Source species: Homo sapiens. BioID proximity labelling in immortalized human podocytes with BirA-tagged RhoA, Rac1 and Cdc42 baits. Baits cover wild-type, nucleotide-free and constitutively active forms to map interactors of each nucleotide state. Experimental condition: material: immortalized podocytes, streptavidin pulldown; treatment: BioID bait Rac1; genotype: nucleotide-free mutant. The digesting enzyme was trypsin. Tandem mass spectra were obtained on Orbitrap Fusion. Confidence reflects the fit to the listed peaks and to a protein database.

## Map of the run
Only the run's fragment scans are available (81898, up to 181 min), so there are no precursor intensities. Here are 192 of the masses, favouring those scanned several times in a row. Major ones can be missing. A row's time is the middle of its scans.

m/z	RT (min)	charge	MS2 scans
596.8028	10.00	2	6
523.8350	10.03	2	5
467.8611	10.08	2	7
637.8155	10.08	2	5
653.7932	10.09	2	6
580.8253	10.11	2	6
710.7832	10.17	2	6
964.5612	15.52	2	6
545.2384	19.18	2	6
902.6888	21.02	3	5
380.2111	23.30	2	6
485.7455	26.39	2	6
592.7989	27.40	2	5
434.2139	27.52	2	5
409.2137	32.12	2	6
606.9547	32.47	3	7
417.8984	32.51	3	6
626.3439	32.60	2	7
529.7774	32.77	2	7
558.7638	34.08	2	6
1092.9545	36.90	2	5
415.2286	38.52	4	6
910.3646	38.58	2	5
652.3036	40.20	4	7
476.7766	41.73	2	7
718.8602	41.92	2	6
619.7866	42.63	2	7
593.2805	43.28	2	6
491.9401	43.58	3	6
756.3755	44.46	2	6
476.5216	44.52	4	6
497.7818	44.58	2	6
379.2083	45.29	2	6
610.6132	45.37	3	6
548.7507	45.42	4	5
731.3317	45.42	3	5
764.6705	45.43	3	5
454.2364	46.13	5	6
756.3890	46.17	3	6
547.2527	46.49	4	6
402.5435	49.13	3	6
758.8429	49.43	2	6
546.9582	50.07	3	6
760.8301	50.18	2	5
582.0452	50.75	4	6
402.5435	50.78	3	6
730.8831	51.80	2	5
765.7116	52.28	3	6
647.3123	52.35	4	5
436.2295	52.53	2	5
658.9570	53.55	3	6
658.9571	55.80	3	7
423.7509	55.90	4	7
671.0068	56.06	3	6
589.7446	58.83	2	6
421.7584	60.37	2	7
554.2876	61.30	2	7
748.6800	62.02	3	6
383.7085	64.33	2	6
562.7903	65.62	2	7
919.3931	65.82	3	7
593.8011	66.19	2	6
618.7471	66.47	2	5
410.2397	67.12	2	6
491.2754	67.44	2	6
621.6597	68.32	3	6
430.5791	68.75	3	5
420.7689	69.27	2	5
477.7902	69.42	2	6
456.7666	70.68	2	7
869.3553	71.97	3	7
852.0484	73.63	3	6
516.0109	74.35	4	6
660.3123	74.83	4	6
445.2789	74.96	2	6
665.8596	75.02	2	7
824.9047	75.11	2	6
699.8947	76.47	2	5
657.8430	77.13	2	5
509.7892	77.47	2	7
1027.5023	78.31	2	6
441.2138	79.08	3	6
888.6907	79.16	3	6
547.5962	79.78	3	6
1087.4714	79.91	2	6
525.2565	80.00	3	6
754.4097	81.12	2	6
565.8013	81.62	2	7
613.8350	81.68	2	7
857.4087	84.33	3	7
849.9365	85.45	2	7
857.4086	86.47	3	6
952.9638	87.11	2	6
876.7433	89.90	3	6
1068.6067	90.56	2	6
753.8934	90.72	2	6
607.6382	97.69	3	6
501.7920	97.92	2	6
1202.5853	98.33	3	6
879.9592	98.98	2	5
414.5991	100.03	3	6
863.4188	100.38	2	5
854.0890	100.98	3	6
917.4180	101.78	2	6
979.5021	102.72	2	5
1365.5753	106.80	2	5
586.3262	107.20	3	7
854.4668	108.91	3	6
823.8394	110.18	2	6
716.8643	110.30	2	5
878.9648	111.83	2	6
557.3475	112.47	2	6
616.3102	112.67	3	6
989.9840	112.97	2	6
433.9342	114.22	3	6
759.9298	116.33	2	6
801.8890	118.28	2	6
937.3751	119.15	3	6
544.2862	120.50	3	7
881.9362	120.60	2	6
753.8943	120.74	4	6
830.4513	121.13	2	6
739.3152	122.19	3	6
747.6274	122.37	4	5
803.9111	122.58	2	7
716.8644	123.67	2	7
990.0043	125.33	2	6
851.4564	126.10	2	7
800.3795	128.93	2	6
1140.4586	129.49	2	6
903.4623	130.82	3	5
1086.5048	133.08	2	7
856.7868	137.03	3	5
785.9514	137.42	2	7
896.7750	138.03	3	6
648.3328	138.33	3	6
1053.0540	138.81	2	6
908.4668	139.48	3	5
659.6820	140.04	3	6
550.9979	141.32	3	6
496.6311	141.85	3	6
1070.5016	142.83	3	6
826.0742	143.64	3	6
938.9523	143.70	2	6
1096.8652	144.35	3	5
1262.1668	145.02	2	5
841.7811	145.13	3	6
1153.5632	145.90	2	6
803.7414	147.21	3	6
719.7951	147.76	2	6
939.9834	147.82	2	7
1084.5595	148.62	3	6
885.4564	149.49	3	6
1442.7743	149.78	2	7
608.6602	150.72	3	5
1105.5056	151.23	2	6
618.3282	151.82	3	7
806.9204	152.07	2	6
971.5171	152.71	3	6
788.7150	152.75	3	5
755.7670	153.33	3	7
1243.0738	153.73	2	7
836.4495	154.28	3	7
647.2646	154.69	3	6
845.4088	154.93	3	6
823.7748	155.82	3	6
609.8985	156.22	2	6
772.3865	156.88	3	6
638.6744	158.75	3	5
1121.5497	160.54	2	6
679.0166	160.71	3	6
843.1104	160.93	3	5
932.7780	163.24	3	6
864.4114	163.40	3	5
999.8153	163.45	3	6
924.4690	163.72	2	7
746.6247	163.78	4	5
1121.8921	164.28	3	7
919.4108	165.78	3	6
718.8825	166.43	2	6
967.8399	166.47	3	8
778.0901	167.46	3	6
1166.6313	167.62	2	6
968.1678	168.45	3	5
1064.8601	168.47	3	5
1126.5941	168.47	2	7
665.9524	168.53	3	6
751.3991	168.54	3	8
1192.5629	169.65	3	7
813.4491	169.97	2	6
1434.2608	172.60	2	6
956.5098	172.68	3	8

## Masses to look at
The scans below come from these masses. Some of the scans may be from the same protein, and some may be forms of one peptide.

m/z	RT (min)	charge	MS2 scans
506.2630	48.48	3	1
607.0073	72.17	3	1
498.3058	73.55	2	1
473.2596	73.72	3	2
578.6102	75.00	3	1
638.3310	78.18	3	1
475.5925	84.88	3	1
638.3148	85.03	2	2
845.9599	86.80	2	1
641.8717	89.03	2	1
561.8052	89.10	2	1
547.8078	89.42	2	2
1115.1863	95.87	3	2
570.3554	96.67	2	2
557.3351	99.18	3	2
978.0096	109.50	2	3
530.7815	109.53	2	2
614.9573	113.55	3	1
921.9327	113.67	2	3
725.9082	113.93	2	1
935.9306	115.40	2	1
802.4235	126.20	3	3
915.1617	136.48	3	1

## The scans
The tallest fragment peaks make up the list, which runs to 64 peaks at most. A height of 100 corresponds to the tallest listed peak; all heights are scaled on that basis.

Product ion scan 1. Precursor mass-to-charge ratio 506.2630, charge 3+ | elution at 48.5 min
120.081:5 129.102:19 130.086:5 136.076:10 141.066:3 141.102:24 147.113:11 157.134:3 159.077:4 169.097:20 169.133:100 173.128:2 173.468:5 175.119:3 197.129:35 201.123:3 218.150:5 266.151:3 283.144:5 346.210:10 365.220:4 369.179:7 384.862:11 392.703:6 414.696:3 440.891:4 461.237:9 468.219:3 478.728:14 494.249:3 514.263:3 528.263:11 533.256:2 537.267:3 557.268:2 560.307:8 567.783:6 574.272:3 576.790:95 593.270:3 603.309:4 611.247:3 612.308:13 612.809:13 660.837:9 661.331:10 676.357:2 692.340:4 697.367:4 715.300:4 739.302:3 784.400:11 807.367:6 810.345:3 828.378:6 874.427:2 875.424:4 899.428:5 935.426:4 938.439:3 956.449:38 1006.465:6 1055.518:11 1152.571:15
Peak identities:
147.113: y(1)
218.150: y(2)
346.210: y(4)
461.237: y(5)
560.307: y(6)
697.367: y(7)
784.400: y(8)
392.703: y(8)++
899.428: y(9)
956.449: y(10)
478.728: y(10)++
1055.518: y(11)
528.263: y(11)++
1152.571: y(12)
576.790: y(12)++
612.308: y(13)++
660.837: y(14)++
440.891: y(14)+++
197.129: b(2)
365.220: b(4)
129.102: y(1)-H2O
130.086: y(1)-NH3
201.123: y(2)-NH3
938.439: y(10)-H2O
567.783: y(12)-H2O++
169.133: a(2)
141.102: internal-PA-CO
169.097: internal-PA
266.151: internal-PAP
369.179: internal-PVGD
537.267: internal-PAPVGD
593.270: internal-PVGDSH
612.809: y(13)++ isotope
Peptide call: PVPAPVGDSHVDGAAK (near certain)

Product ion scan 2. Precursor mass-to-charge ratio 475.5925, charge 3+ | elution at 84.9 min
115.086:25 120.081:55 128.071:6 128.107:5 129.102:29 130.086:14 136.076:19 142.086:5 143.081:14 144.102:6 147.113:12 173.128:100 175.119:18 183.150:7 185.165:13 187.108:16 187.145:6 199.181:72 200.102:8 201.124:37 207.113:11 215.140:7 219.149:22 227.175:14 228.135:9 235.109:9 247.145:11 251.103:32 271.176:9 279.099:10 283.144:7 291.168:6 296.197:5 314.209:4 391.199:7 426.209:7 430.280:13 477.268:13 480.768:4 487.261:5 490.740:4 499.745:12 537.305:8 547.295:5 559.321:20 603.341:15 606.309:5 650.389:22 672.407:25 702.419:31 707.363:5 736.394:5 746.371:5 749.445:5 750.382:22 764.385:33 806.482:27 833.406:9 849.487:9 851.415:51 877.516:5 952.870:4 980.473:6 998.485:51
Peak identities:
147.113: y(1)
291.168: y(3)
477.268: y(4)
606.309: y(5)
707.363: y(6)
764.385: y(7)
851.415: y(8)
426.209: y(8)++
998.485: y(9)
499.745: y(9)++
227.175: b(2)
314.209: b(3)
129.102: y(1)-H2O
130.086: y(1)-NH3
746.371: y(7)-H2O
833.406: y(8)-H2O
980.473: y(9)-H2O
490.740: y(9)-H2O++
296.197: b(3)-H2O
199.181: a(2)
120.081: imm. F
Peptide call: IISIFSGTEK[Carboxymethyl]GSK (likely)

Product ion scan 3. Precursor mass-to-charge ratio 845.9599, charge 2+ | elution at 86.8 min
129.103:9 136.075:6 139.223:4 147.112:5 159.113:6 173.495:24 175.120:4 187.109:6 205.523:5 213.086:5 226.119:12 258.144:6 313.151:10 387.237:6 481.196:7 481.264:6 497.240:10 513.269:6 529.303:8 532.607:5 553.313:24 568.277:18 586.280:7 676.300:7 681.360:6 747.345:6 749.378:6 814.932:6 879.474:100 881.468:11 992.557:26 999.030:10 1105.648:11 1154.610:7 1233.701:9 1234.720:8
Peak identities:
175.120: y(1)
553.313: y(5)
879.474: y(8)
992.557: y(9)
1105.648: y(10)
1233.701: y(12)
187.109: b(2)
258.144: b(3)
497.240: b(6)-H2O
568.277: b(7)-H2O
681.360: b(8)-H2O
159.113: a(2)
226.119: internal-PQ
Peptide call: SVAAEGALLPQTPPSPR (near certain)

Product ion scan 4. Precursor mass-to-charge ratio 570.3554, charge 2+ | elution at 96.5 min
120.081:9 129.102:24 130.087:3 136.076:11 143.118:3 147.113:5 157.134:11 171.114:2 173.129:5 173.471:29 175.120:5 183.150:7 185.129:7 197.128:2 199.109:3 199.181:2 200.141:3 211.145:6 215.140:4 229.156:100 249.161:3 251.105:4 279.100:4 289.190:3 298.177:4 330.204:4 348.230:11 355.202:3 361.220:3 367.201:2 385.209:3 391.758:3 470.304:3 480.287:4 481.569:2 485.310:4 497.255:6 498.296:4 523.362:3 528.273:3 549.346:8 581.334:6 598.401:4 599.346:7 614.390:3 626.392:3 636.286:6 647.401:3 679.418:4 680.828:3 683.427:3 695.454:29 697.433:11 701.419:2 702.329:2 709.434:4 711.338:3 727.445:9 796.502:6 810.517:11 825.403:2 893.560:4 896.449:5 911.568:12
Peak identities:
229.156: y(2)
330.204: y(3)
185.129: b(2)
523.362: b(5)
697.433: b(7)
810.517: b(8)
911.568: b(9)
211.145: y(2)-H2O
599.346: y(6)-H2O
679.418: b(7)-H2O
893.560: b(9)-H2O
157.134: a(2)
298.177: internal-PLS
385.209: internal-PLSS
498.296: internal-PLSSL
Peptide call: LAKPLSSLTPL (very likely); IAKPLSSLTPL (long shot)
Mass alone cannot separate the I and L versions.

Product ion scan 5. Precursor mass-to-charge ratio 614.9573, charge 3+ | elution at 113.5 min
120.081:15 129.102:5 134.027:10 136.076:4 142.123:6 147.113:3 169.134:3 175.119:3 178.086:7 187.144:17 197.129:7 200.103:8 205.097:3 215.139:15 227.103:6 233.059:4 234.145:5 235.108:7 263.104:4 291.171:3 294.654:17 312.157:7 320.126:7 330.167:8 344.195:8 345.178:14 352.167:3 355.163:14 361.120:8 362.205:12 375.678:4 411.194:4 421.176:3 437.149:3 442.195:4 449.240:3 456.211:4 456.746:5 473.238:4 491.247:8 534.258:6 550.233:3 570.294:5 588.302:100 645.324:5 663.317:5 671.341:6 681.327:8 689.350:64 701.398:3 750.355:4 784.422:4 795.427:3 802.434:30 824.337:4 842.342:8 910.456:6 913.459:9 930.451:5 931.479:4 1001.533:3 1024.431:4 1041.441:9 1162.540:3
Peak identities:
147.113: y(1)
234.145: y(2)
362.205: y(3)
491.247: y(4)
588.302: y(5)
294.654: y(5)++
689.350: y(6)
345.178: y(6)++
802.434: y(7)
1001.533: y(9)
1162.540: y(10)
215.139: b(2)
330.167: b(3)
534.258: b(5)
681.327: b(6)
842.342: b(7)
1041.441: b(9)
129.102: y(1)-H2O
344.195: y(3)-H2O
473.238: y(4)-H2O
570.294: y(5)-H2O
671.341: y(6)-H2O
784.422: y(7)-H2O
913.459: y(8)-NH3
456.746: y(8)-H2O++
197.129: b(2)-H2O
312.157: b(3)-H2O
663.317: b(6)-H2O
824.337: b(7)-H2O
187.144: a(2)
200.103: internal-AQ
205.097: internal-FG
227.103: internal-PE
233.059: internal-C[Carboxymethyl]A
235.108: internal-DF-CO
263.104: internal-DF
320.126: internal-DFG
352.167: internal-FGF
355.163: internal-PEQ
361.120: internal-C[Carboxymethyl]AQ
421.176: internal-TDFG
437.149: internal-GFC[Carboxymethyl]A
442.195: internal-PEQS
456.211: internal-TPEQ
120.081: imm. F
Peptide call: LTDFGFC[Carboxymethyl]AQITPEQSK (near certain)

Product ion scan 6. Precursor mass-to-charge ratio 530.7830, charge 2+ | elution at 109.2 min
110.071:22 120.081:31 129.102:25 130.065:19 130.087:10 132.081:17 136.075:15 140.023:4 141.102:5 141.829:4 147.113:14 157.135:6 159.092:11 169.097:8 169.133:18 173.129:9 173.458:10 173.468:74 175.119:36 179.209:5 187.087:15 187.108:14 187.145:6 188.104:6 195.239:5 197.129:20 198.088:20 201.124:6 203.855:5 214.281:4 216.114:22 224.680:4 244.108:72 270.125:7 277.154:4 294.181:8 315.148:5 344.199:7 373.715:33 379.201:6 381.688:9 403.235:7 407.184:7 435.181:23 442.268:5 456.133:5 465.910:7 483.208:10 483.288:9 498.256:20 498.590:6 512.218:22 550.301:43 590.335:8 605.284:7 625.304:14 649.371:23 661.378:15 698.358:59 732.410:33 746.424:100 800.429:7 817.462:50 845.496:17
Peak identities:
175.119: y(1)
403.235: y(3)
550.301: y(4)
649.371: y(5)
746.424: y(6)
373.715: y(6)++
817.462: y(7)
244.108: b(2)
315.148: b(3)
800.429: y(7)-NH3
216.114: a(2)
344.199: internal-PVF
120.081: imm. F
159.092: imm. W
Peptide call: GWAPVFLDR (near certain)

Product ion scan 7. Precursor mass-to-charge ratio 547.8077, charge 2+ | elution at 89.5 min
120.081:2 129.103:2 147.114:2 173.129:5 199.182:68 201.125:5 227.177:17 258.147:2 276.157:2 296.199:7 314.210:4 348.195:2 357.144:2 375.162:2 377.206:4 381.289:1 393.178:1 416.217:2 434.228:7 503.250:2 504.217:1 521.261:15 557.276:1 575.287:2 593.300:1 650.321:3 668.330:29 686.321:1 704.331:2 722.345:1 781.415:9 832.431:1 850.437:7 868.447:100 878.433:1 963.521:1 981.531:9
Peak identities:
147.114: y(1)
276.157: y(2)
377.206: y(3)
434.228: y(4)
521.261: y(5)
668.330: y(6)
781.415: y(7)
868.447: y(8)
981.531: y(9)
227.177: b(2)
314.210: b(3)
129.103: y(1)-H2O
258.147: y(2)-H2O
416.217: y(4)-H2O
503.250: y(5)-H2O
650.321: y(6)-H2O
850.437: y(8)-H2O
963.521: y(9)-H2O
296.199: b(3)-H2O
199.182: a(2)
173.129: internal-IS-CO
201.125: internal-IS
348.195: internal-SIF
393.178: internal-FSGT
120.081: imm. F
Peptide call: IISIFSGTEK (near certain)

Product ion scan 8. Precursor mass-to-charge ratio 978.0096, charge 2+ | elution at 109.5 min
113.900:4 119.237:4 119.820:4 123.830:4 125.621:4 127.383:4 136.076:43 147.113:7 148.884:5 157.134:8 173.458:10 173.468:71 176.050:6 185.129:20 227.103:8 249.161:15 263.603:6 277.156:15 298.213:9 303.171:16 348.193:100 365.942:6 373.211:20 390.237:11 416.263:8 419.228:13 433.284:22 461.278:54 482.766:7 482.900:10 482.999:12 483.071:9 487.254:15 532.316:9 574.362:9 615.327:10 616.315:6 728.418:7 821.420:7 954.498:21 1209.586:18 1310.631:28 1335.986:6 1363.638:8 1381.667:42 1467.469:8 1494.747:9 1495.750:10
Peak identities:
147.113: y(1)
373.211: y(3)
487.254: y(4)
954.498: y(8)
1209.586: y(11)
1310.631: y(12)
1381.667: y(13)
1494.747: y(14)
185.129: b(2)
348.193: b(3)
461.278: b(4)
574.362: b(5)
157.134: a(2)
433.284: a(4)
227.103: internal-PE
249.161: internal-LY-CO
277.156: internal-LY
298.213: internal-LIA
390.237: internal-LYL
136.076: imm. Y
1495.750: y(14) isotope
Peptide call: ALYLIATN[Ammonia-loss]GTPELQNPEK (likely)

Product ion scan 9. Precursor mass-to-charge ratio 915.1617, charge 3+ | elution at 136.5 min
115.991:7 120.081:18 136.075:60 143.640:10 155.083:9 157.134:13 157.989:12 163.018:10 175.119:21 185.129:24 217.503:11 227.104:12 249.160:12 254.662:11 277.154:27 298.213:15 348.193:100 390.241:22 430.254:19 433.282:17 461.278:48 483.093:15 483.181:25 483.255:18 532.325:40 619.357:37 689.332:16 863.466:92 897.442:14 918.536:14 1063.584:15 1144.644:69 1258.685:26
Peak identities:
175.119: y(1)
532.325: y(4)
619.357: y(5)
918.536: y(7)
1144.644: y(9)
1258.685: y(10)
863.466: y(14)++
185.129: b(2)
348.193: b(3)
461.278: b(4)
157.134: a(2)
433.282: a(4)
227.104: internal-PE
249.160: internal-LY-CO
277.154: internal-LY
298.213: internal-LIA
390.241: internal-LYL
120.081: imm. F
136.075: imm. Y
Peptide call: ALYLIATNGTPELQNPEK[Carboxymethyl]LSPIFR (toss-up)

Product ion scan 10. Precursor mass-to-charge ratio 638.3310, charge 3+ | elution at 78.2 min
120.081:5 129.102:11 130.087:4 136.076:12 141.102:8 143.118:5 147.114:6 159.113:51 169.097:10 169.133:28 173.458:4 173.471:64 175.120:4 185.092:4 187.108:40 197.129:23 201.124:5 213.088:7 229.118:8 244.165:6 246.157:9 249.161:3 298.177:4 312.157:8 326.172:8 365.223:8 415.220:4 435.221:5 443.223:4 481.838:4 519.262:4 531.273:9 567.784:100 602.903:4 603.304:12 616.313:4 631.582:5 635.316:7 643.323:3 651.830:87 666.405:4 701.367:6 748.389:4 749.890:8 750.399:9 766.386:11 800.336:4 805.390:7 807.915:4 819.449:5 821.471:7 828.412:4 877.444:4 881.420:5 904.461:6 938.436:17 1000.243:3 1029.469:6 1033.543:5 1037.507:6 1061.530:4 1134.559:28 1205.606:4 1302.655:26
Peak identities:
147.114: y(1)
443.223: y(5)
766.386: y(8)
881.420: y(9)
938.436: y(10)
1037.507: y(11)
519.262: y(11)++
1134.559: y(12)
567.784: y(12)++
1205.606: y(13)
603.304: y(13)++
1302.655: y(14)
651.830: y(14)++
701.367: y(15)++
749.890: y(16)++
187.108: b(2)
415.220: b(4)
129.102: y(1)-H2O
130.087: y(1)-NH3
201.124: y(2)-NH3
748.389: y(8)-H2O
643.323: y(14)-NH3++
904.461: y(19)-H2O++
169.097: b(2)-H2O
159.113: a(2)
169.133: internal-PV-CO
185.092: internal-DP-CO
197.129: internal-PV
213.088: internal-DP
229.118: internal-ID
312.157: internal-DPV
326.172: internal-IDP
365.223: internal-PVPA
Peptide call: SVIDPVPAPVGDSHVD[Dehydrated]GAAK (likely); SVIDPVPAPVGDS[Dehydrated]HVDGAAK (long shot)
These differ only in where the modification sits.

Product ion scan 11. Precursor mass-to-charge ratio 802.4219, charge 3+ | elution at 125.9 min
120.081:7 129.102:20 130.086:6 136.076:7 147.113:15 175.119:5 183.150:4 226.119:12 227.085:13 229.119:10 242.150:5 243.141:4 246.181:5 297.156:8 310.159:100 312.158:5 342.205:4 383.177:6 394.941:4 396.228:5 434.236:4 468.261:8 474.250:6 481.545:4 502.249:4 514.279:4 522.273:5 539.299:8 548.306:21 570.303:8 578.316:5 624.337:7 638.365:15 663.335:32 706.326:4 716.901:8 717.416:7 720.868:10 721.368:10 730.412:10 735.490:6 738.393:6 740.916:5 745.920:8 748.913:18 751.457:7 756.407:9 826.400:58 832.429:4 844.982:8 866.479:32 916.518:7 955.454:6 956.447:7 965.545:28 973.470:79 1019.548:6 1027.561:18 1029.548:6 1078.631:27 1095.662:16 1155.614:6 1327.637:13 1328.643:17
Peak identities:
147.113: y(1)
246.181: y(2)
548.306: y(5)
663.335: y(6)
826.400: y(7)
973.470: y(8)
1327.637: y(9)
720.868: y(10)++
468.261: b(4)
539.299: b(5)
638.365: b(6)
751.457: b(7)
866.479: b(8)
965.545: b(9)
1078.631: b(10)
716.901: b(11)++
129.102: y(1)-H2O
130.086: y(1)-NH3
955.454: y(8)-H2O
956.447: y(8)-NH3
226.119: b(2)-NH3
522.273: b(5)-NH3
229.119: internal-LD
297.156: internal-PQA
396.228: internal-PQAV
502.249: internal-K[Biotin]F
624.337: internal-PQAVLD
120.081: imm. F
136.076: imm. Y
721.368: y(10)++ isotope
1328.643: y(9) isotope
Peptide call: KNPQAVLDVLK[Biotin]FYDSNTVK (very likely)

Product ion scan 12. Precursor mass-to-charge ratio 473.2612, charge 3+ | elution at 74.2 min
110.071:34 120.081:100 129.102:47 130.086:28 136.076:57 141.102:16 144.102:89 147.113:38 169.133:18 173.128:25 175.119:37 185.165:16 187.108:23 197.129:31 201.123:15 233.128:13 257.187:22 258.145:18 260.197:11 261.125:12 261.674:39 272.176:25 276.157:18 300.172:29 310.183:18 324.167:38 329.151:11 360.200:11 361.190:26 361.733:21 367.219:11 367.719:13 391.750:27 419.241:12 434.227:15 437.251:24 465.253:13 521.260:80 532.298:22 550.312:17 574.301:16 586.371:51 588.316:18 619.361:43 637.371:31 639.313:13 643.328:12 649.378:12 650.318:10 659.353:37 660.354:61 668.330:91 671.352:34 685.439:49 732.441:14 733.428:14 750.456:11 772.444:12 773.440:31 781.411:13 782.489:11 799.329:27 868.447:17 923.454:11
Against scan 7, this peptide measures about 323.16 Da heavier. Recurring here: scan 7's y(1), y(2), y(4), y(5), y(6), y(7) and y(8). Shifted by that mass: scan 7's b(3) to 637.371 (b(5) here).
Peak identities:
147.113: y(1)
276.157: y(2)
434.227: y(4)
521.260: y(5)
668.330: y(6)
781.411: y(7)
868.447: y(8)
324.167: b(2)
437.251: b(3)
637.371: b(5)
750.456: b(6)
129.102: y(1)-H2O
130.086: y(1)-NH3
258.145: y(2)-H2O
650.318: y(6)-H2O
419.241: b(3)-H2O
619.361: b(5)-H2O
310.183: b(5)-H2O++
732.441: b(6)-H2O
733.428: b(6)-NH3
367.219: b(6)-NH3++
110.071: imm. H
120.081: imm. F
Peptide call: HK[Carboxymethyl]IISIFSGTEK (likely)

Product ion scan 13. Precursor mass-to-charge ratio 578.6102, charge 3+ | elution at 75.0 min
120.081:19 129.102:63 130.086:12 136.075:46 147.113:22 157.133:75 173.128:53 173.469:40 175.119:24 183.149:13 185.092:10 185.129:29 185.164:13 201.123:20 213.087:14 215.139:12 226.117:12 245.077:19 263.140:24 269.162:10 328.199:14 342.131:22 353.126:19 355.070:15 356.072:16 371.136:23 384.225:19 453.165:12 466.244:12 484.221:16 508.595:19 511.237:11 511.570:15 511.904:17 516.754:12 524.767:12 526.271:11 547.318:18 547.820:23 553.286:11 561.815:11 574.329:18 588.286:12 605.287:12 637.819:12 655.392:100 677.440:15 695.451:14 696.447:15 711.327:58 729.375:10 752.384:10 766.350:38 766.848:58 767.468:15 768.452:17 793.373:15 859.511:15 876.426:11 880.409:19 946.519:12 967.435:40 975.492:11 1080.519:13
Peak identities:
147.113: y(1)
793.373: y(6)
880.409: y(7)
967.435: y(8)
484.221: y(8)++
1080.519: y(9)
605.287: y(10)++
711.327: y(12)++
185.129: b(2)
129.102: y(1)-H2O
130.086: y(1)-NH3
766.350: y(13)-H2O++
766.848: y(13)-NH3++
157.133: a(2)
342.131: internal-PDE
Peptide call: AIQPDELSSC[Carboxymethyl]GWNKK (near certain)

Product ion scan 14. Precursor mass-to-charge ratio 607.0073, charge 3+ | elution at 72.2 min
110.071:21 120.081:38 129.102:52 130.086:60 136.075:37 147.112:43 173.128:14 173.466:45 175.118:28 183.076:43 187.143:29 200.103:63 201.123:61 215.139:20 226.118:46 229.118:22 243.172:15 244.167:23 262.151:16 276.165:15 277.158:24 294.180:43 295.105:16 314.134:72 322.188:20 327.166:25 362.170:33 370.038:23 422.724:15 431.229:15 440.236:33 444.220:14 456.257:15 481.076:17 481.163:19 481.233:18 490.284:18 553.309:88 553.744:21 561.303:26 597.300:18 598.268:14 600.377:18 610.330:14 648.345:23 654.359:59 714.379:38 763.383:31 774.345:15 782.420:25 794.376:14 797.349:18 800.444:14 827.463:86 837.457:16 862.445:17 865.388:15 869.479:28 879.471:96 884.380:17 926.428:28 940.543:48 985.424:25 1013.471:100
Compared with scan 3, this peptide measures about 128.09 Da heavier. Shared peaks include scan 3's y(1), y(5) and y(8).
Peak identities:
175.118: y(1)
456.257: y(4)
553.309: y(5)
277.158: y(5)++
654.359: y(6)
782.420: y(7)
879.471: y(8)
440.236: y(8)++
714.379: b(8)
827.463: b(9)
940.543: b(10)
862.445: y(8)-NH3
431.229: y(8)-H2O++
837.457: y(17)-NH3++
327.166: internal-PQT
Peptide call: KSVAAEGALLPQTPPSPR (very likely)

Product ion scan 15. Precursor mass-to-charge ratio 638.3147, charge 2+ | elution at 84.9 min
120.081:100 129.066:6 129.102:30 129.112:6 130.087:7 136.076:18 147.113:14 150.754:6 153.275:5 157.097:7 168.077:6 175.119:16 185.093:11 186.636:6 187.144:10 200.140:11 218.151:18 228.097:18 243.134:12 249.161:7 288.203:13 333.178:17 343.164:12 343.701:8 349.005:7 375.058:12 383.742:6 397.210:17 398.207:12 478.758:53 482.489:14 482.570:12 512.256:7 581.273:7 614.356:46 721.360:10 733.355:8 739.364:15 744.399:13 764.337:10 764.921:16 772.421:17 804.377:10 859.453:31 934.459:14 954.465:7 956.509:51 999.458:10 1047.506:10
Peak identities:
147.113: y(1)
218.151: y(2)
333.178: y(3)
614.356: y(6)
772.421: y(8)
859.453: y(9)
956.509: y(10)
478.758: y(10)++
129.102: y(1)-H2O
130.087: y(1)-NH3
200.140: y(2)-H2O
157.097: internal-PS-CO
185.093: internal-PS
343.164: internal-PSGT
397.210: internal-PALN[Deamidated]
120.081: imm. F
Peptide call: DGFPSGTPALN[Deamidated]AK (near certain)

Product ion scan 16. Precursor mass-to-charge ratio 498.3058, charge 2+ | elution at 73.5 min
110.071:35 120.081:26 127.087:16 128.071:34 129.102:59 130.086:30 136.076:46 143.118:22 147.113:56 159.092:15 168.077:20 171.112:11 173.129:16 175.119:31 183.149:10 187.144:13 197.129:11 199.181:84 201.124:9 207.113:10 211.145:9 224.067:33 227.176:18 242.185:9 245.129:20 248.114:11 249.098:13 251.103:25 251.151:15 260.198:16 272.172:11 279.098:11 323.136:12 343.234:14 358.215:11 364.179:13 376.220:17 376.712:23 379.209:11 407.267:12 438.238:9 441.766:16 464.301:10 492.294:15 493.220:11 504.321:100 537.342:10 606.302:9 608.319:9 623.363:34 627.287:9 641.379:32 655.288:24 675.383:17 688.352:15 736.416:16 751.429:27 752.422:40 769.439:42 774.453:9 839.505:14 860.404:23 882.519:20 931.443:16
Peak identities:
147.113: y(1)
260.198: y(2)
407.267: y(3)
504.321: y(4)
641.379: y(5)
769.439: y(6)
882.519: y(7)
441.766: y(7)++
227.176: b(2)
492.294: b(4)
736.416: b(6)
129.102: y(1)-H2O
130.086: y(1)-NH3
242.185: y(2)-H2O
376.712: y(6)-NH3++
199.181: a(2)
464.301: a(4)
245.129: internal-PF
358.215: internal-PFL
379.209: internal-LQH
110.071: imm. H
120.081: imm. F
Peptide call: LLQHPFLK (near certain)

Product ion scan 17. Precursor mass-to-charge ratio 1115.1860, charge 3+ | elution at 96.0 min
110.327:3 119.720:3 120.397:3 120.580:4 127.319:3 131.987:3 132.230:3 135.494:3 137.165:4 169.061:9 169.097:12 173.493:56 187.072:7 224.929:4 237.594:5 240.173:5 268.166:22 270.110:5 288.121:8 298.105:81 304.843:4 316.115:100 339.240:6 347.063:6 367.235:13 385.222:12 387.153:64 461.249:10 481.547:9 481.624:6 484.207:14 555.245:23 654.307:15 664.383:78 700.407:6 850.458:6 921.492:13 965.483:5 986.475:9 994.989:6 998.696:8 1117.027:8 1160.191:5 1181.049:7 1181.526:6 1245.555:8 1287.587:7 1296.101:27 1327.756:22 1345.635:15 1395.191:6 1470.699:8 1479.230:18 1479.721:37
Peak identities:
385.222: y(3)
850.458: y(7)
921.492: y(8)
461.249: y(8)++
1327.756: y(12)
664.383: y(12)++
1181.049: y(21)++
1296.101: y(23)++
1345.635: y(24)++
1479.230: y(27)++
187.072: b(2)
316.115: b(3)
387.153: b(4)
484.207: b(5)
555.245: b(6)
654.307: b(7)
1287.587: y(23)-NH3++
1470.699: y(27)-NH3++
169.061: b(2)-H2O
298.105: b(3)-H2O
288.121: a(3)
169.097: internal-AP
268.166: internal-PAV
367.235: internal-PAVV
1479.721: y(27)++ isotope
Peptide call: [Formyl]-GTEAPAVVTEEEDDDEETAPPVIAPRPDHTK (toss-up)

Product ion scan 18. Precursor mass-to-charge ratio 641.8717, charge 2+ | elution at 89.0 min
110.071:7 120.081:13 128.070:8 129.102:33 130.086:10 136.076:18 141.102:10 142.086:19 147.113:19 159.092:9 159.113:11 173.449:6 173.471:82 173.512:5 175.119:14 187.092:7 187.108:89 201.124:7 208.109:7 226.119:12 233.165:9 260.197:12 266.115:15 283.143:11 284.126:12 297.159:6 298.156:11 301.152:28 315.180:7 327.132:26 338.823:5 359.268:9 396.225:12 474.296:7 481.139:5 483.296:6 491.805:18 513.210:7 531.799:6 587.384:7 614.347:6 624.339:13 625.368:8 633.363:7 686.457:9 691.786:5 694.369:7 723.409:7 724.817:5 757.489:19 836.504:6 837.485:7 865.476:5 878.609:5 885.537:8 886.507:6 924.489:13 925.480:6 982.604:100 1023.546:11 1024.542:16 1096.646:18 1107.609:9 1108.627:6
Peak identities:
147.113: y(1)
260.197: y(2)
359.268: y(3)
474.296: y(4)
587.384: y(5)
686.457: y(6)
757.489: y(7)
885.537: y(8)
982.604: y(9)
491.805: y(9)++
1096.646: y(10)
301.152: b(2)
924.489: b(8)
1023.546: b(9)
129.102: y(1)-H2O
130.086: y(1)-NH3
483.296: y(9)-NH3++
283.143: b(2)-H2O
284.126: b(2)-NH3
396.225: b(7)-H2O++
159.113: a(1)
633.363: precursor-NH3++
297.159: internal-PQA
624.339: internal-PQAVLD
Peptide call: K[Carboxymethyl]NPQAVLDVLK (likely)

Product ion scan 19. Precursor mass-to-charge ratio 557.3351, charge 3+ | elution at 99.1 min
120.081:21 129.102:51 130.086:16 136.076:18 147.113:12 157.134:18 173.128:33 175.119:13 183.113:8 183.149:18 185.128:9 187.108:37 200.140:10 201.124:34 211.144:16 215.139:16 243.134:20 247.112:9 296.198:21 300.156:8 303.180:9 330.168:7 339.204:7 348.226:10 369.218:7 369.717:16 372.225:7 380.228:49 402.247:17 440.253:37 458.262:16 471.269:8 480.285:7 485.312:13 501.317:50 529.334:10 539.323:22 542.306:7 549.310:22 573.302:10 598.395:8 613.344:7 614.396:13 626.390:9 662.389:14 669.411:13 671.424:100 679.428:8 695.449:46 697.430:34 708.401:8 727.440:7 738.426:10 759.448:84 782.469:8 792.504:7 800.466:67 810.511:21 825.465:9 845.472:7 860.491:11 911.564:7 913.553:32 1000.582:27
Against scan 4, the neutral mass is about 530.29 Da heavier. Recurring here: scan 4's b(2), b(7), b(8) and b(9). Moved by the same mass: scan 4's y(2) to 759.448 (y(7) here), y(3) to 860.491 (y(8) here).
Peak identities:
147.113: y(1)
549.310: y(5)
662.389: y(6)
759.448: y(7)
380.228: y(7)++
860.491: y(8)
185.128: b(2)
697.430: b(7)
810.511: b(8)
911.564: b(9)
129.102: y(1)-H2O
130.086: y(1)-NH3
200.140: y(2)-H2O
201.124: y(2)-NH3
372.225: y(4)-CH4SO
485.312: y(5)-CH4SO
598.395: y(6)-CH4SO
695.449: y(7)-CH4SO
348.226: y(7)-CH4SO++
296.198: b(3)-NH3
792.504: b(8)-H2O
157.134: a(2)
471.269: internal-PLIM[Oxidation]
542.306: internal-PLIM[Oxidation]A
613.344: internal-PLIM[Oxidation]AA
Peptide call: LAKPLSSLTPLIM[Oxidation]AAK (very likely)

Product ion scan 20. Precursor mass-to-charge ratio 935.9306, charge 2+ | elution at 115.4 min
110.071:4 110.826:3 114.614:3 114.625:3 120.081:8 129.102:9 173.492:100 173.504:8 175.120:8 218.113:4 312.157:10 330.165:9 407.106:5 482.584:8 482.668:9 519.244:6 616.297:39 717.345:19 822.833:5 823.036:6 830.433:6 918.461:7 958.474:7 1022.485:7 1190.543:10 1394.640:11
Against scan 5, this peptide measures about 28.00 Da heavier. Shared peaks include scan 5's b(3). Moved by the same mass: scan 5's y(4) to 519.244, y(5) to 616.297, y(6) to 717.345, y(7) to 830.433, y(10) to 1190.543.
Peak identities:
519.244: y(4)
616.297: y(5)
717.345: y(6)
830.433: y(7)
958.474: y(8)
1190.543: y(10)
1394.640: y(12)
330.165: b(3)
129.102: y(1)-H2O
312.157: b(3)-H2O
120.081: imm. F
Peptide call: LTDFGFC[Carboxymethyl]AQITPEQS[Formyl]K (very likely)

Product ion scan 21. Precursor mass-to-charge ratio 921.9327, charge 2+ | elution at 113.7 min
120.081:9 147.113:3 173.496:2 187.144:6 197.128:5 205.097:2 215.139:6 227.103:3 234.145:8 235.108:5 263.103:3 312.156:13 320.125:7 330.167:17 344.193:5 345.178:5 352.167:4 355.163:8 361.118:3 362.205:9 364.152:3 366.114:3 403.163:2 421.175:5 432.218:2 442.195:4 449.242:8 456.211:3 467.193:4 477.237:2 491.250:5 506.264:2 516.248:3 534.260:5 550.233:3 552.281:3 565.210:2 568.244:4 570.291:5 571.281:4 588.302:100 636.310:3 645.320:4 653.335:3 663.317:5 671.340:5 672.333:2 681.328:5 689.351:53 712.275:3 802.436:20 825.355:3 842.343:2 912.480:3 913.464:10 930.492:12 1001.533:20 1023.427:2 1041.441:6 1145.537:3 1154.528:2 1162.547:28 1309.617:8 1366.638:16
The same neutral mass as scan 5, in a different charge state and at about the same time. The peaks in common include scan 5's y(2), y(3), y(4), y(5), y(6), y(7), y(9) and y(10).
Peak identities:
147.113: y(1)
234.145: y(2)
362.205: y(3)
491.250: y(4)
588.302: y(5)
689.351: y(6)
802.436: y(7)
930.492: y(8)
1001.533: y(9)
1162.547: y(10)
1309.617: y(11)
1366.638: y(12)
215.139: b(2)
330.167: b(3)
477.237: b(4)
534.260: b(5)
681.328: b(6)
842.343: b(7)
1041.441: b(9)
1154.528: b(10)
344.193: y(3)-H2O
345.178: y(3)-NH3
570.291: y(5)-H2O
571.281: y(5)-NH3
671.340: y(6)-H2O
912.480: y(8)-H2O
913.464: y(8)-NH3
197.128: b(2)-H2O
312.156: b(3)-H2O
516.248: b(5)-H2O
663.317: b(6)-H2O
1023.427: b(9)-H2O
187.144: a(2)
449.242: a(4)
506.264: a(5)
653.335: a(6)
205.097: internal-FG
227.103: internal-PE
235.108: internal-DF-CO
263.103: internal-DF
320.125: internal-DFG
352.167: internal-FGF
355.163: internal-PEQ
361.118: internal-C[Carboxymethyl]AQ
364.152: internal-TDF
366.114: internal-GFC[Carboxymethyl]
421.175: internal-TDFG
442.195: internal-PEQS
456.211: internal-TPEQ
467.193: internal-DFGF
120.081: imm. F
Peptide call: LTDFGFC[Carboxymethyl]AQITPEQSK (near certain)

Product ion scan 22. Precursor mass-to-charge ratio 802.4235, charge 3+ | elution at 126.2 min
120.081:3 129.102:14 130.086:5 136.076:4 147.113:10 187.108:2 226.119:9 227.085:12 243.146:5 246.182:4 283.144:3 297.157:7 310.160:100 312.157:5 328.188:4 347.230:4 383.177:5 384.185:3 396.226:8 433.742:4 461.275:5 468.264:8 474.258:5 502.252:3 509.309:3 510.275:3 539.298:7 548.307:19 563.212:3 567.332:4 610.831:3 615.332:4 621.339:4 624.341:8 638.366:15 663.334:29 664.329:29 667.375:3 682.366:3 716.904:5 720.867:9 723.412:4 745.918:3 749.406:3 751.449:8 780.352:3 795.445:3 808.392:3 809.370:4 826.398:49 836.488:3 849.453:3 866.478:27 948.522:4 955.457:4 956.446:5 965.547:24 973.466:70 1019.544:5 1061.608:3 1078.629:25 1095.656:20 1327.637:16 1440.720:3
Same precursor as scan 11 and at about the same time. Recurring here: scan 11's y(1), y(2), y(5), y(6), y(7), y(8), y(9) and y(10)++.
Peak identities:
147.113: y(1)
246.182: y(2)
347.230: y(3)
461.275: y(4)
548.307: y(5)
663.334: y(6)
826.398: y(7)
973.466: y(8)
1327.637: y(9)
664.329: y(9)++
1440.720: y(10)
720.867: y(10)++
243.146: b(2)
468.264: b(4)
539.298: b(5)
638.366: b(6)
751.449: b(7)
866.478: b(8)
433.742: b(8)++
965.547: b(9)
1078.629: b(10)
716.904: b(11)++
129.102: y(1)-H2O
130.086: y(1)-NH3
808.392: y(7)-H2O
809.370: y(7)-NH3
955.457: y(8)-H2O
956.446: y(8)-NH3
226.119: b(2)-NH3
621.339: b(6)-NH3
849.453: b(8)-NH3
948.522: b(9)-NH3
1061.608: b(10)-NH3
297.157: internal-PQA
328.188: internal-VLD
396.226: internal-PQAV
474.258: internal-K[Biotin]F-CO
502.252: internal-K[Biotin]F
509.309: internal-PQAVL
567.332: internal-VLK[Biotin]
615.332: internal-LK[Biotin]F
624.341: internal-PQAVLD
682.366: internal-DVLK[Biotin]
120.081: imm. F
136.076: imm. Y
Peptide call: KNPQAVLDVLK[Biotin]FYDSNTVK (very likely)

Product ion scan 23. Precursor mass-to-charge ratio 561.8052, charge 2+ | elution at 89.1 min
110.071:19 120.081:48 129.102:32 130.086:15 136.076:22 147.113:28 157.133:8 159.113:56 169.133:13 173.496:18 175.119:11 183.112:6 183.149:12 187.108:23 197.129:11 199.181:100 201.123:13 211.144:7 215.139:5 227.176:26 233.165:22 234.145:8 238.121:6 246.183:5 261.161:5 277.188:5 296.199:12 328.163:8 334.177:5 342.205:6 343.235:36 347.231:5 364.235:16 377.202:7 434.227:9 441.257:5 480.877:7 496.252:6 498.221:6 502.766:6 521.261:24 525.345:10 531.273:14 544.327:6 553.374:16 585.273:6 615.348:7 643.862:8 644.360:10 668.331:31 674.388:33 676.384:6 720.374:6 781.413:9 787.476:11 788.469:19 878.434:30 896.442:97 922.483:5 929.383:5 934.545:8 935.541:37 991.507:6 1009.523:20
Compared with scan 7, the neutral mass is about 28.00 Da heavier. Shared peaks include that scan's b(2), y(1), y(3), y(4), y(5), y(6) and y(7). Shifted by that mass: that scan's b(3) to 342.205, y(8) to 896.442, y(9) to 1009.523.
Peak identities:
147.113: y(1)
377.202: y(3)
434.227: y(4)
521.261: y(5)
668.331: y(6)
781.413: y(7)
896.442: y(8)
1009.523: y(9)
227.176: b(2)
342.205: b(3)
129.102: y(1)-H2O
130.086: y(1)-NH3
878.434: y(8)-H2O
991.507: y(9)-H2O
496.252: y(9)-H2O++
199.181: a(2)
233.165: internal-IF-CO
261.161: internal-IF
120.081: imm. F
Peptide call: IIS[Formyl]IFSGTEK (very likely)

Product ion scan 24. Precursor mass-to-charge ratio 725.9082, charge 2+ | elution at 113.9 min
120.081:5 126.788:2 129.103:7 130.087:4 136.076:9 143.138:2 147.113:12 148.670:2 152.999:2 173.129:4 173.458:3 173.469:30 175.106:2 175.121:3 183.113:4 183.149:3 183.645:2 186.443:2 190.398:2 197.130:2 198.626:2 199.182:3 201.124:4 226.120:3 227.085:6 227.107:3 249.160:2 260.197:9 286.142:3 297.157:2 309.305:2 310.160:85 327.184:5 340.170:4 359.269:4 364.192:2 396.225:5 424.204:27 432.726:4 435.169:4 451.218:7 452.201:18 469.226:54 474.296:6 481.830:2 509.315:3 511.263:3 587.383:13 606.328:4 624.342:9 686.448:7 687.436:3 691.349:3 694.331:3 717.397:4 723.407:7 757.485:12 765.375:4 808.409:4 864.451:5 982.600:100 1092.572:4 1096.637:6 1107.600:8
Peak identities:
147.113: y(1)
260.197: y(2)
359.269: y(3)
474.296: y(4)
587.383: y(5)
686.448: y(6)
757.485: y(7)
982.600: y(9)
1096.637: y(10)
469.226: b(2)
694.331: b(4)
765.375: b(5)
864.451: b(6)
432.726: b(6)++
1092.572: b(8)
129.103: y(1)-H2O
130.087: y(1)-NH3
451.218: b(2)-H2O
452.201: b(2)-NH3
424.204: b(6)-NH3++
327.184: a(1)
717.397: precursor-NH3++
226.120: internal-PQ
297.157: internal-PQA
396.225: internal-PQAV
509.315: internal-PQAVL
624.342: internal-PQAVLD
Peptide call: K[Biotin]NPQAVLDVLK (very likely)

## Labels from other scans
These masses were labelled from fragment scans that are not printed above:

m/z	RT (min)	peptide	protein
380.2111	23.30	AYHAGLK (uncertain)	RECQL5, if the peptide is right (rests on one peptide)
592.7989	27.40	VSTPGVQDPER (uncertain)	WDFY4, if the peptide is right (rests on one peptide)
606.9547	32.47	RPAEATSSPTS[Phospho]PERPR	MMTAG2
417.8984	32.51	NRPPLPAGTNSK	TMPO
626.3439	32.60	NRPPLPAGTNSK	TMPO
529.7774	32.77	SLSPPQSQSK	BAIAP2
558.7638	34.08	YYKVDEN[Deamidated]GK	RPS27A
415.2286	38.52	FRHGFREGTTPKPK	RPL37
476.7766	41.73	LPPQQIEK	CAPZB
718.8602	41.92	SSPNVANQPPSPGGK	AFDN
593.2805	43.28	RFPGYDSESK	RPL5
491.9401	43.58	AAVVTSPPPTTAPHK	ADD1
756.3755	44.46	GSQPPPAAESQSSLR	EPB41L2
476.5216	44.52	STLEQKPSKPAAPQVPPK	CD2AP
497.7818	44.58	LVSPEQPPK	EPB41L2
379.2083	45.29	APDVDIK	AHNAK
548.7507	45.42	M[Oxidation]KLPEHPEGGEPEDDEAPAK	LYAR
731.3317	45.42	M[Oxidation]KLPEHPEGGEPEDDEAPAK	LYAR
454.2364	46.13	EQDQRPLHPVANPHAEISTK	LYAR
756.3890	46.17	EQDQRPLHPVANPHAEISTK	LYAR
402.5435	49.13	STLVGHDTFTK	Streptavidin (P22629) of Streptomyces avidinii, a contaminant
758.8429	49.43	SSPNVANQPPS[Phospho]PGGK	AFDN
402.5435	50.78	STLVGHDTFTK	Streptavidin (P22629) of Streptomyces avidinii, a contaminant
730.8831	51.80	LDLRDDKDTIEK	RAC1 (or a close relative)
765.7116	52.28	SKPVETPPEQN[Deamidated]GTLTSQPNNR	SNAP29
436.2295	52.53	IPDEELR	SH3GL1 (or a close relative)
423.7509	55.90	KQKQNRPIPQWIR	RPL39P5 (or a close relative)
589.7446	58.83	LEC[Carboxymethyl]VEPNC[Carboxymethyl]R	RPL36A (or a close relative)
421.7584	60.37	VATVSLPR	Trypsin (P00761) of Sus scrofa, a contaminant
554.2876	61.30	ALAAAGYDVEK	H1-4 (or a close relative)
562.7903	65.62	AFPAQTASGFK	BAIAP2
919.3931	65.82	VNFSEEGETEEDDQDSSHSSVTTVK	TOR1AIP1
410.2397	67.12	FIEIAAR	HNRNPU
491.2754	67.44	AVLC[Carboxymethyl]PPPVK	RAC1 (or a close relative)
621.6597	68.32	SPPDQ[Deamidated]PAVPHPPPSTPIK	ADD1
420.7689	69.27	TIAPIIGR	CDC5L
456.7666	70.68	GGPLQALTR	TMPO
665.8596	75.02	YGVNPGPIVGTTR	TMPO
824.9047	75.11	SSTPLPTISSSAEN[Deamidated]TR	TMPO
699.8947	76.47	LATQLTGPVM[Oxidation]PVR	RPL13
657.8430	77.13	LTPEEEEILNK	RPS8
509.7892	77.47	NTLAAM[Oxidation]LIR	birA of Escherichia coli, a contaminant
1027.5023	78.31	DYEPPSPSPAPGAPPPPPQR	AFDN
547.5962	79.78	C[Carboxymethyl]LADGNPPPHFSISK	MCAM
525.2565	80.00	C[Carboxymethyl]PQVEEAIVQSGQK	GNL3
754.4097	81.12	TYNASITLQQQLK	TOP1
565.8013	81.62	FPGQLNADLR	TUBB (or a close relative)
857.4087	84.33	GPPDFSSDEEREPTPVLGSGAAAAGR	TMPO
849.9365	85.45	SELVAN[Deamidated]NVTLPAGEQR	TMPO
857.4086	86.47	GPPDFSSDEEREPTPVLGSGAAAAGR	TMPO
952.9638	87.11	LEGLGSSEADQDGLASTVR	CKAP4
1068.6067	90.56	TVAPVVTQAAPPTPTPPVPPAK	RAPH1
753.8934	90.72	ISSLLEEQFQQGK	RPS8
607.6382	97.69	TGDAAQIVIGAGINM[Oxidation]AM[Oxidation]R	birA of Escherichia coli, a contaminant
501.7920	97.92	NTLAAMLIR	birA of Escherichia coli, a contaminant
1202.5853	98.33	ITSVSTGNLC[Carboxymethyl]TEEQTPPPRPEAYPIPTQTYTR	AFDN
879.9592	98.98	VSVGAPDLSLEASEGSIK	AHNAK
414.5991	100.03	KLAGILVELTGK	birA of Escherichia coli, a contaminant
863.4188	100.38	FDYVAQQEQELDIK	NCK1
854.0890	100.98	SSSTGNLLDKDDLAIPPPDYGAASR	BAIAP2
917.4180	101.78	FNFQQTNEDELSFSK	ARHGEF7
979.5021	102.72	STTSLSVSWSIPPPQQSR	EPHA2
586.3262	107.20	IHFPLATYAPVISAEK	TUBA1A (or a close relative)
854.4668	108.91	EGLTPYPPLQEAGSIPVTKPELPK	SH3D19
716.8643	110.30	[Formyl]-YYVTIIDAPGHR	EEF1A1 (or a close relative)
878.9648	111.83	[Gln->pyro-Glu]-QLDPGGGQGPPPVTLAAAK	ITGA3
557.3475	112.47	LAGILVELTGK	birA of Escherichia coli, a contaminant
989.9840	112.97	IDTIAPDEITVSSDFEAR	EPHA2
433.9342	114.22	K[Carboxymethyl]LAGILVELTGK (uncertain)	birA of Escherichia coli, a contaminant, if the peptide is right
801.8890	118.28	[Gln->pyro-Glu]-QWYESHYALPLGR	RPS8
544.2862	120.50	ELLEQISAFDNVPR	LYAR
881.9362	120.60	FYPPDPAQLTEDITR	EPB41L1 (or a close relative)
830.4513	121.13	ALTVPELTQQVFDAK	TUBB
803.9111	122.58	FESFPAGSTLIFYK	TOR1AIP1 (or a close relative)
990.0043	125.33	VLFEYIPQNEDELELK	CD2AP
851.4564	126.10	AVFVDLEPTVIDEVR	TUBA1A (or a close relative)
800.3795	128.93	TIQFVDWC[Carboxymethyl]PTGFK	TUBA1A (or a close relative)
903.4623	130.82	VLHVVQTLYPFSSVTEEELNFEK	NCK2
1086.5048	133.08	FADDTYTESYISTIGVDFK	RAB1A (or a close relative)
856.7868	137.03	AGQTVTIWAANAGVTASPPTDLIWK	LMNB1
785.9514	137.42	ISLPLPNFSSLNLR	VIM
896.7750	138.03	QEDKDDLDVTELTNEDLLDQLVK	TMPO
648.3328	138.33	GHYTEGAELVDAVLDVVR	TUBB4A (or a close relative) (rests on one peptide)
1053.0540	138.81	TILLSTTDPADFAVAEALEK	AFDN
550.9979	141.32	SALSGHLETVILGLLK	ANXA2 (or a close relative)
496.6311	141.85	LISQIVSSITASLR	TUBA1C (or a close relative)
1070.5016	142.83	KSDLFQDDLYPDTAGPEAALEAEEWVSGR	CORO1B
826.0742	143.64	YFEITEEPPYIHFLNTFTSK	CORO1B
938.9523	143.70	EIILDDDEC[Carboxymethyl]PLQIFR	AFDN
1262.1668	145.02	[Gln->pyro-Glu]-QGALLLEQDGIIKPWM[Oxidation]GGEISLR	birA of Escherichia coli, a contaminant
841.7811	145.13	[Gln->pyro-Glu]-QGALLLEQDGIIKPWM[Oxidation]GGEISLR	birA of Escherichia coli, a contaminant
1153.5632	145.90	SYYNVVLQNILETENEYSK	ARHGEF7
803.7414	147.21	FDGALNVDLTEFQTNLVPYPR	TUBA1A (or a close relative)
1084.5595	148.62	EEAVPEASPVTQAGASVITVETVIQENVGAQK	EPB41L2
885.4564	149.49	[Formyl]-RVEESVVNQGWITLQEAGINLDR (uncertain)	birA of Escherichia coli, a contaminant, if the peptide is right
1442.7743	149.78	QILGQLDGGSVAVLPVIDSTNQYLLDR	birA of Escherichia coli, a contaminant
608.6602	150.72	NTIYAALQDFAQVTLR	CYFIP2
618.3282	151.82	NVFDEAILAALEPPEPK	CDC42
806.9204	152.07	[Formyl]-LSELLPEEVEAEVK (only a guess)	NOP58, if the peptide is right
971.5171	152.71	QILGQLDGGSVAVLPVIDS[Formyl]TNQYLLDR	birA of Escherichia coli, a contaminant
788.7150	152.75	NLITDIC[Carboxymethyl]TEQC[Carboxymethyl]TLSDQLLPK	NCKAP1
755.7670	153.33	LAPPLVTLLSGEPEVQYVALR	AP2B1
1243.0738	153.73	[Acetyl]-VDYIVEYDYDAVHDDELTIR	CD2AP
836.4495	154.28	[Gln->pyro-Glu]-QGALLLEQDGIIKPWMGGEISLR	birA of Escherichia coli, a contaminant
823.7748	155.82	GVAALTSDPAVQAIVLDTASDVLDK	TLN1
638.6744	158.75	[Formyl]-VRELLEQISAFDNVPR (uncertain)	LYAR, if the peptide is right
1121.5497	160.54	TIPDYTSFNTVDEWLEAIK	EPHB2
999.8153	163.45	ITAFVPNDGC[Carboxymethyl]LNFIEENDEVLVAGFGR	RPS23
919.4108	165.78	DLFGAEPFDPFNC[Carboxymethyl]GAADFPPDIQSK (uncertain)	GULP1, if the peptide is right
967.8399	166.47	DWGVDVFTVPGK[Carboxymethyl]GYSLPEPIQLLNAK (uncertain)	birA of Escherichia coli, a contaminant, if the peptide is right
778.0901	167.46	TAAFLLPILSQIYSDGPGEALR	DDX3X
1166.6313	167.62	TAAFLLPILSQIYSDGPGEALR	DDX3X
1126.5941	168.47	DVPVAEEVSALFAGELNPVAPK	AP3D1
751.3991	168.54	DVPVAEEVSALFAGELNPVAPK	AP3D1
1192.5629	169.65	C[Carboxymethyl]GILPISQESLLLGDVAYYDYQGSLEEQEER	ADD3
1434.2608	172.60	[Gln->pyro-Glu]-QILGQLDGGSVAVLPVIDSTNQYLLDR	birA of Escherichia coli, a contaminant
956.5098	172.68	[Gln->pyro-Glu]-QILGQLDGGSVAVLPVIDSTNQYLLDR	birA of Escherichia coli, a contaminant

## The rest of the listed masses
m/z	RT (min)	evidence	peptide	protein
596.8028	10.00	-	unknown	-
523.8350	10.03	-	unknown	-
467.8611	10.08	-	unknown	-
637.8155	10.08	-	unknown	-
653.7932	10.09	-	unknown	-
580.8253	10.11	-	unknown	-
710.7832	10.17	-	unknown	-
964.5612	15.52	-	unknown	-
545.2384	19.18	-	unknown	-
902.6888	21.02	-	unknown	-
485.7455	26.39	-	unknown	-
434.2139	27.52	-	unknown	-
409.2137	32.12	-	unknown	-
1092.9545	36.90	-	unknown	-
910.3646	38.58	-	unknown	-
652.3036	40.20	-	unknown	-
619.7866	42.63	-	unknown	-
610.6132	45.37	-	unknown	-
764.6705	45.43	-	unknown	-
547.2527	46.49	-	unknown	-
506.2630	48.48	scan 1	PVPAPVGDSHVDGAAK	PAK2
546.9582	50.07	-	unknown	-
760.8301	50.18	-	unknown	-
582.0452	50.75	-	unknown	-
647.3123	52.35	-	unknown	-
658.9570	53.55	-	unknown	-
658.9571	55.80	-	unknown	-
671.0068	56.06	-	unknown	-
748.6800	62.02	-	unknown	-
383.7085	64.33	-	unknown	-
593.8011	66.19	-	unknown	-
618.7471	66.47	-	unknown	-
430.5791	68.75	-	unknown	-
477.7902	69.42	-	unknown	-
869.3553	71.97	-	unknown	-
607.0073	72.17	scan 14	KSVAAEGALLPQTPPSPR	RALGPS2
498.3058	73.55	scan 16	LLQHPFLK	PAK2 (or a close relative)
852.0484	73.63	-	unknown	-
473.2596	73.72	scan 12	HK[Carboxymethyl]IISIFSGTEK (uncertain)	PAK2, if the peptide is right
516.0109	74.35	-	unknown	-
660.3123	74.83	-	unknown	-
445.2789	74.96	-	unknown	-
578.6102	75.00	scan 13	AIQPDELSSC[Carboxymethyl]GWNKK	RALGPS2
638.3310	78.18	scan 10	SVIDPVPAPVGDSHVD[Dehydrated]GAAK (site uncertain)	PAK2
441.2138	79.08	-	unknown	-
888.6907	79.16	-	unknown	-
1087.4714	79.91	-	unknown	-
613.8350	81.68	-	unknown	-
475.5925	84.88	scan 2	IISIFSGTEK[Carboxymethyl]GSK (uncertain)	PAK2, if the peptide is right
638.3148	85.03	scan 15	DGFPSGTPALN[Deamidated]AK	PAK2
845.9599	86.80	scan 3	SVAAEGALLPQTPPSPR	RALGPS2
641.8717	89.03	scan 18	K[Carboxymethyl]NPQAVLDVLK (uncertain)	PAK2 (or a close relative), if the peptide is right
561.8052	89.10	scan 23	IIS[Formyl]IFSGTEK	PAK2
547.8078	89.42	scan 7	IISIFSGTEK	PAK2
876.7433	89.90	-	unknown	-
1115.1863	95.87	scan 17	[Formyl]-GTEAPAVVTEEEDDDEETAPPVIAPRPDHTK (only a guess)	PAK2, if the peptide is right
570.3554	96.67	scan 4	LAKPLSSLTPL	PAK2 (or a close relative)
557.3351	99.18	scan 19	LAKPLSSLTPLIM[Oxidation]AAK	PAK2
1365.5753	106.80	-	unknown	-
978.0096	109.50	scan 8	ALYLIATN[Ammonia-loss]GTPELQNPEK (uncertain)	PAK2 (or a close relative), if the peptide is right
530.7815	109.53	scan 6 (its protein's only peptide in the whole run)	GWAPVFLDR	NUBP2 (rests on one peptide)
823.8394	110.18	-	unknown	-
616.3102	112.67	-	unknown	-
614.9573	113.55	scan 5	LTDFGFC[Carboxymethyl]AQITPEQSK	PAK2 (or a close relative)
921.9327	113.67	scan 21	LTDFGFC[Carboxymethyl]AQITPEQSK	PAK2 (or a close relative)
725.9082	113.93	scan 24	K[Biotin]NPQAVLDVLK	PAK2 (or a close relative)
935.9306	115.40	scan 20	LTDFGFC[Carboxymethyl]AQITPEQS[Formyl]K	PAK2 (or a close relative)
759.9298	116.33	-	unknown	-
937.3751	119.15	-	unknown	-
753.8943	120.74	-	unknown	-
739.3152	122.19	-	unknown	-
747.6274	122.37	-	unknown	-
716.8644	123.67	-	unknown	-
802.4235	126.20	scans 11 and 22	KNPQAVLDVLK[Biotin]FYDSNTVK	PAK2
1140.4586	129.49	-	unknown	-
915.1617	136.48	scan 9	ALYLIATNGTPELQNPEK[Carboxymethyl]LSPIFR (only a guess)	PAK2, if the peptide is right
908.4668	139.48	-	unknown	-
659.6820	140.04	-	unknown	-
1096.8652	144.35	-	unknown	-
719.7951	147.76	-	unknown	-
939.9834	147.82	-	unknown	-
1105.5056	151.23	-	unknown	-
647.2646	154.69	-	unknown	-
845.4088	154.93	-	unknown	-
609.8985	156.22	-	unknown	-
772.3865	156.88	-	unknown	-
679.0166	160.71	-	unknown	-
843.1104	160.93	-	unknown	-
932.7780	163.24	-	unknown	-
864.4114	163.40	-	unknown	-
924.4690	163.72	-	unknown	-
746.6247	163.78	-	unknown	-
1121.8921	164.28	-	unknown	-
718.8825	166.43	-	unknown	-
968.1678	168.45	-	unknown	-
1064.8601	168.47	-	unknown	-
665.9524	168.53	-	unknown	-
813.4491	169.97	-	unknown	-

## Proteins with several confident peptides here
- Scans 1, 4, 5, 7, 10, 11, 15, 16, 19, 20, 21, 22, 23 and 24: 10 peptides of Serine/threonine-protein kinase PAK 2 (PAK2, Q13177). These scans cover residues 53-62, 118-136, 148-160, 197-216, 384-399 and 494-517 of its 524 residues. 4 of the peptides could also come from a close relative. Scans 2, 8, 9, 12, 17 and 18 may belong here too.
- Scans 3, 13 and 14: 3 peptides of Ras-specific guanine nucleotide-releasing factor RalGPS2 (RALGPS2, Q86X27). These scans cover residues 67-81 and 314-331 of its 583 residues.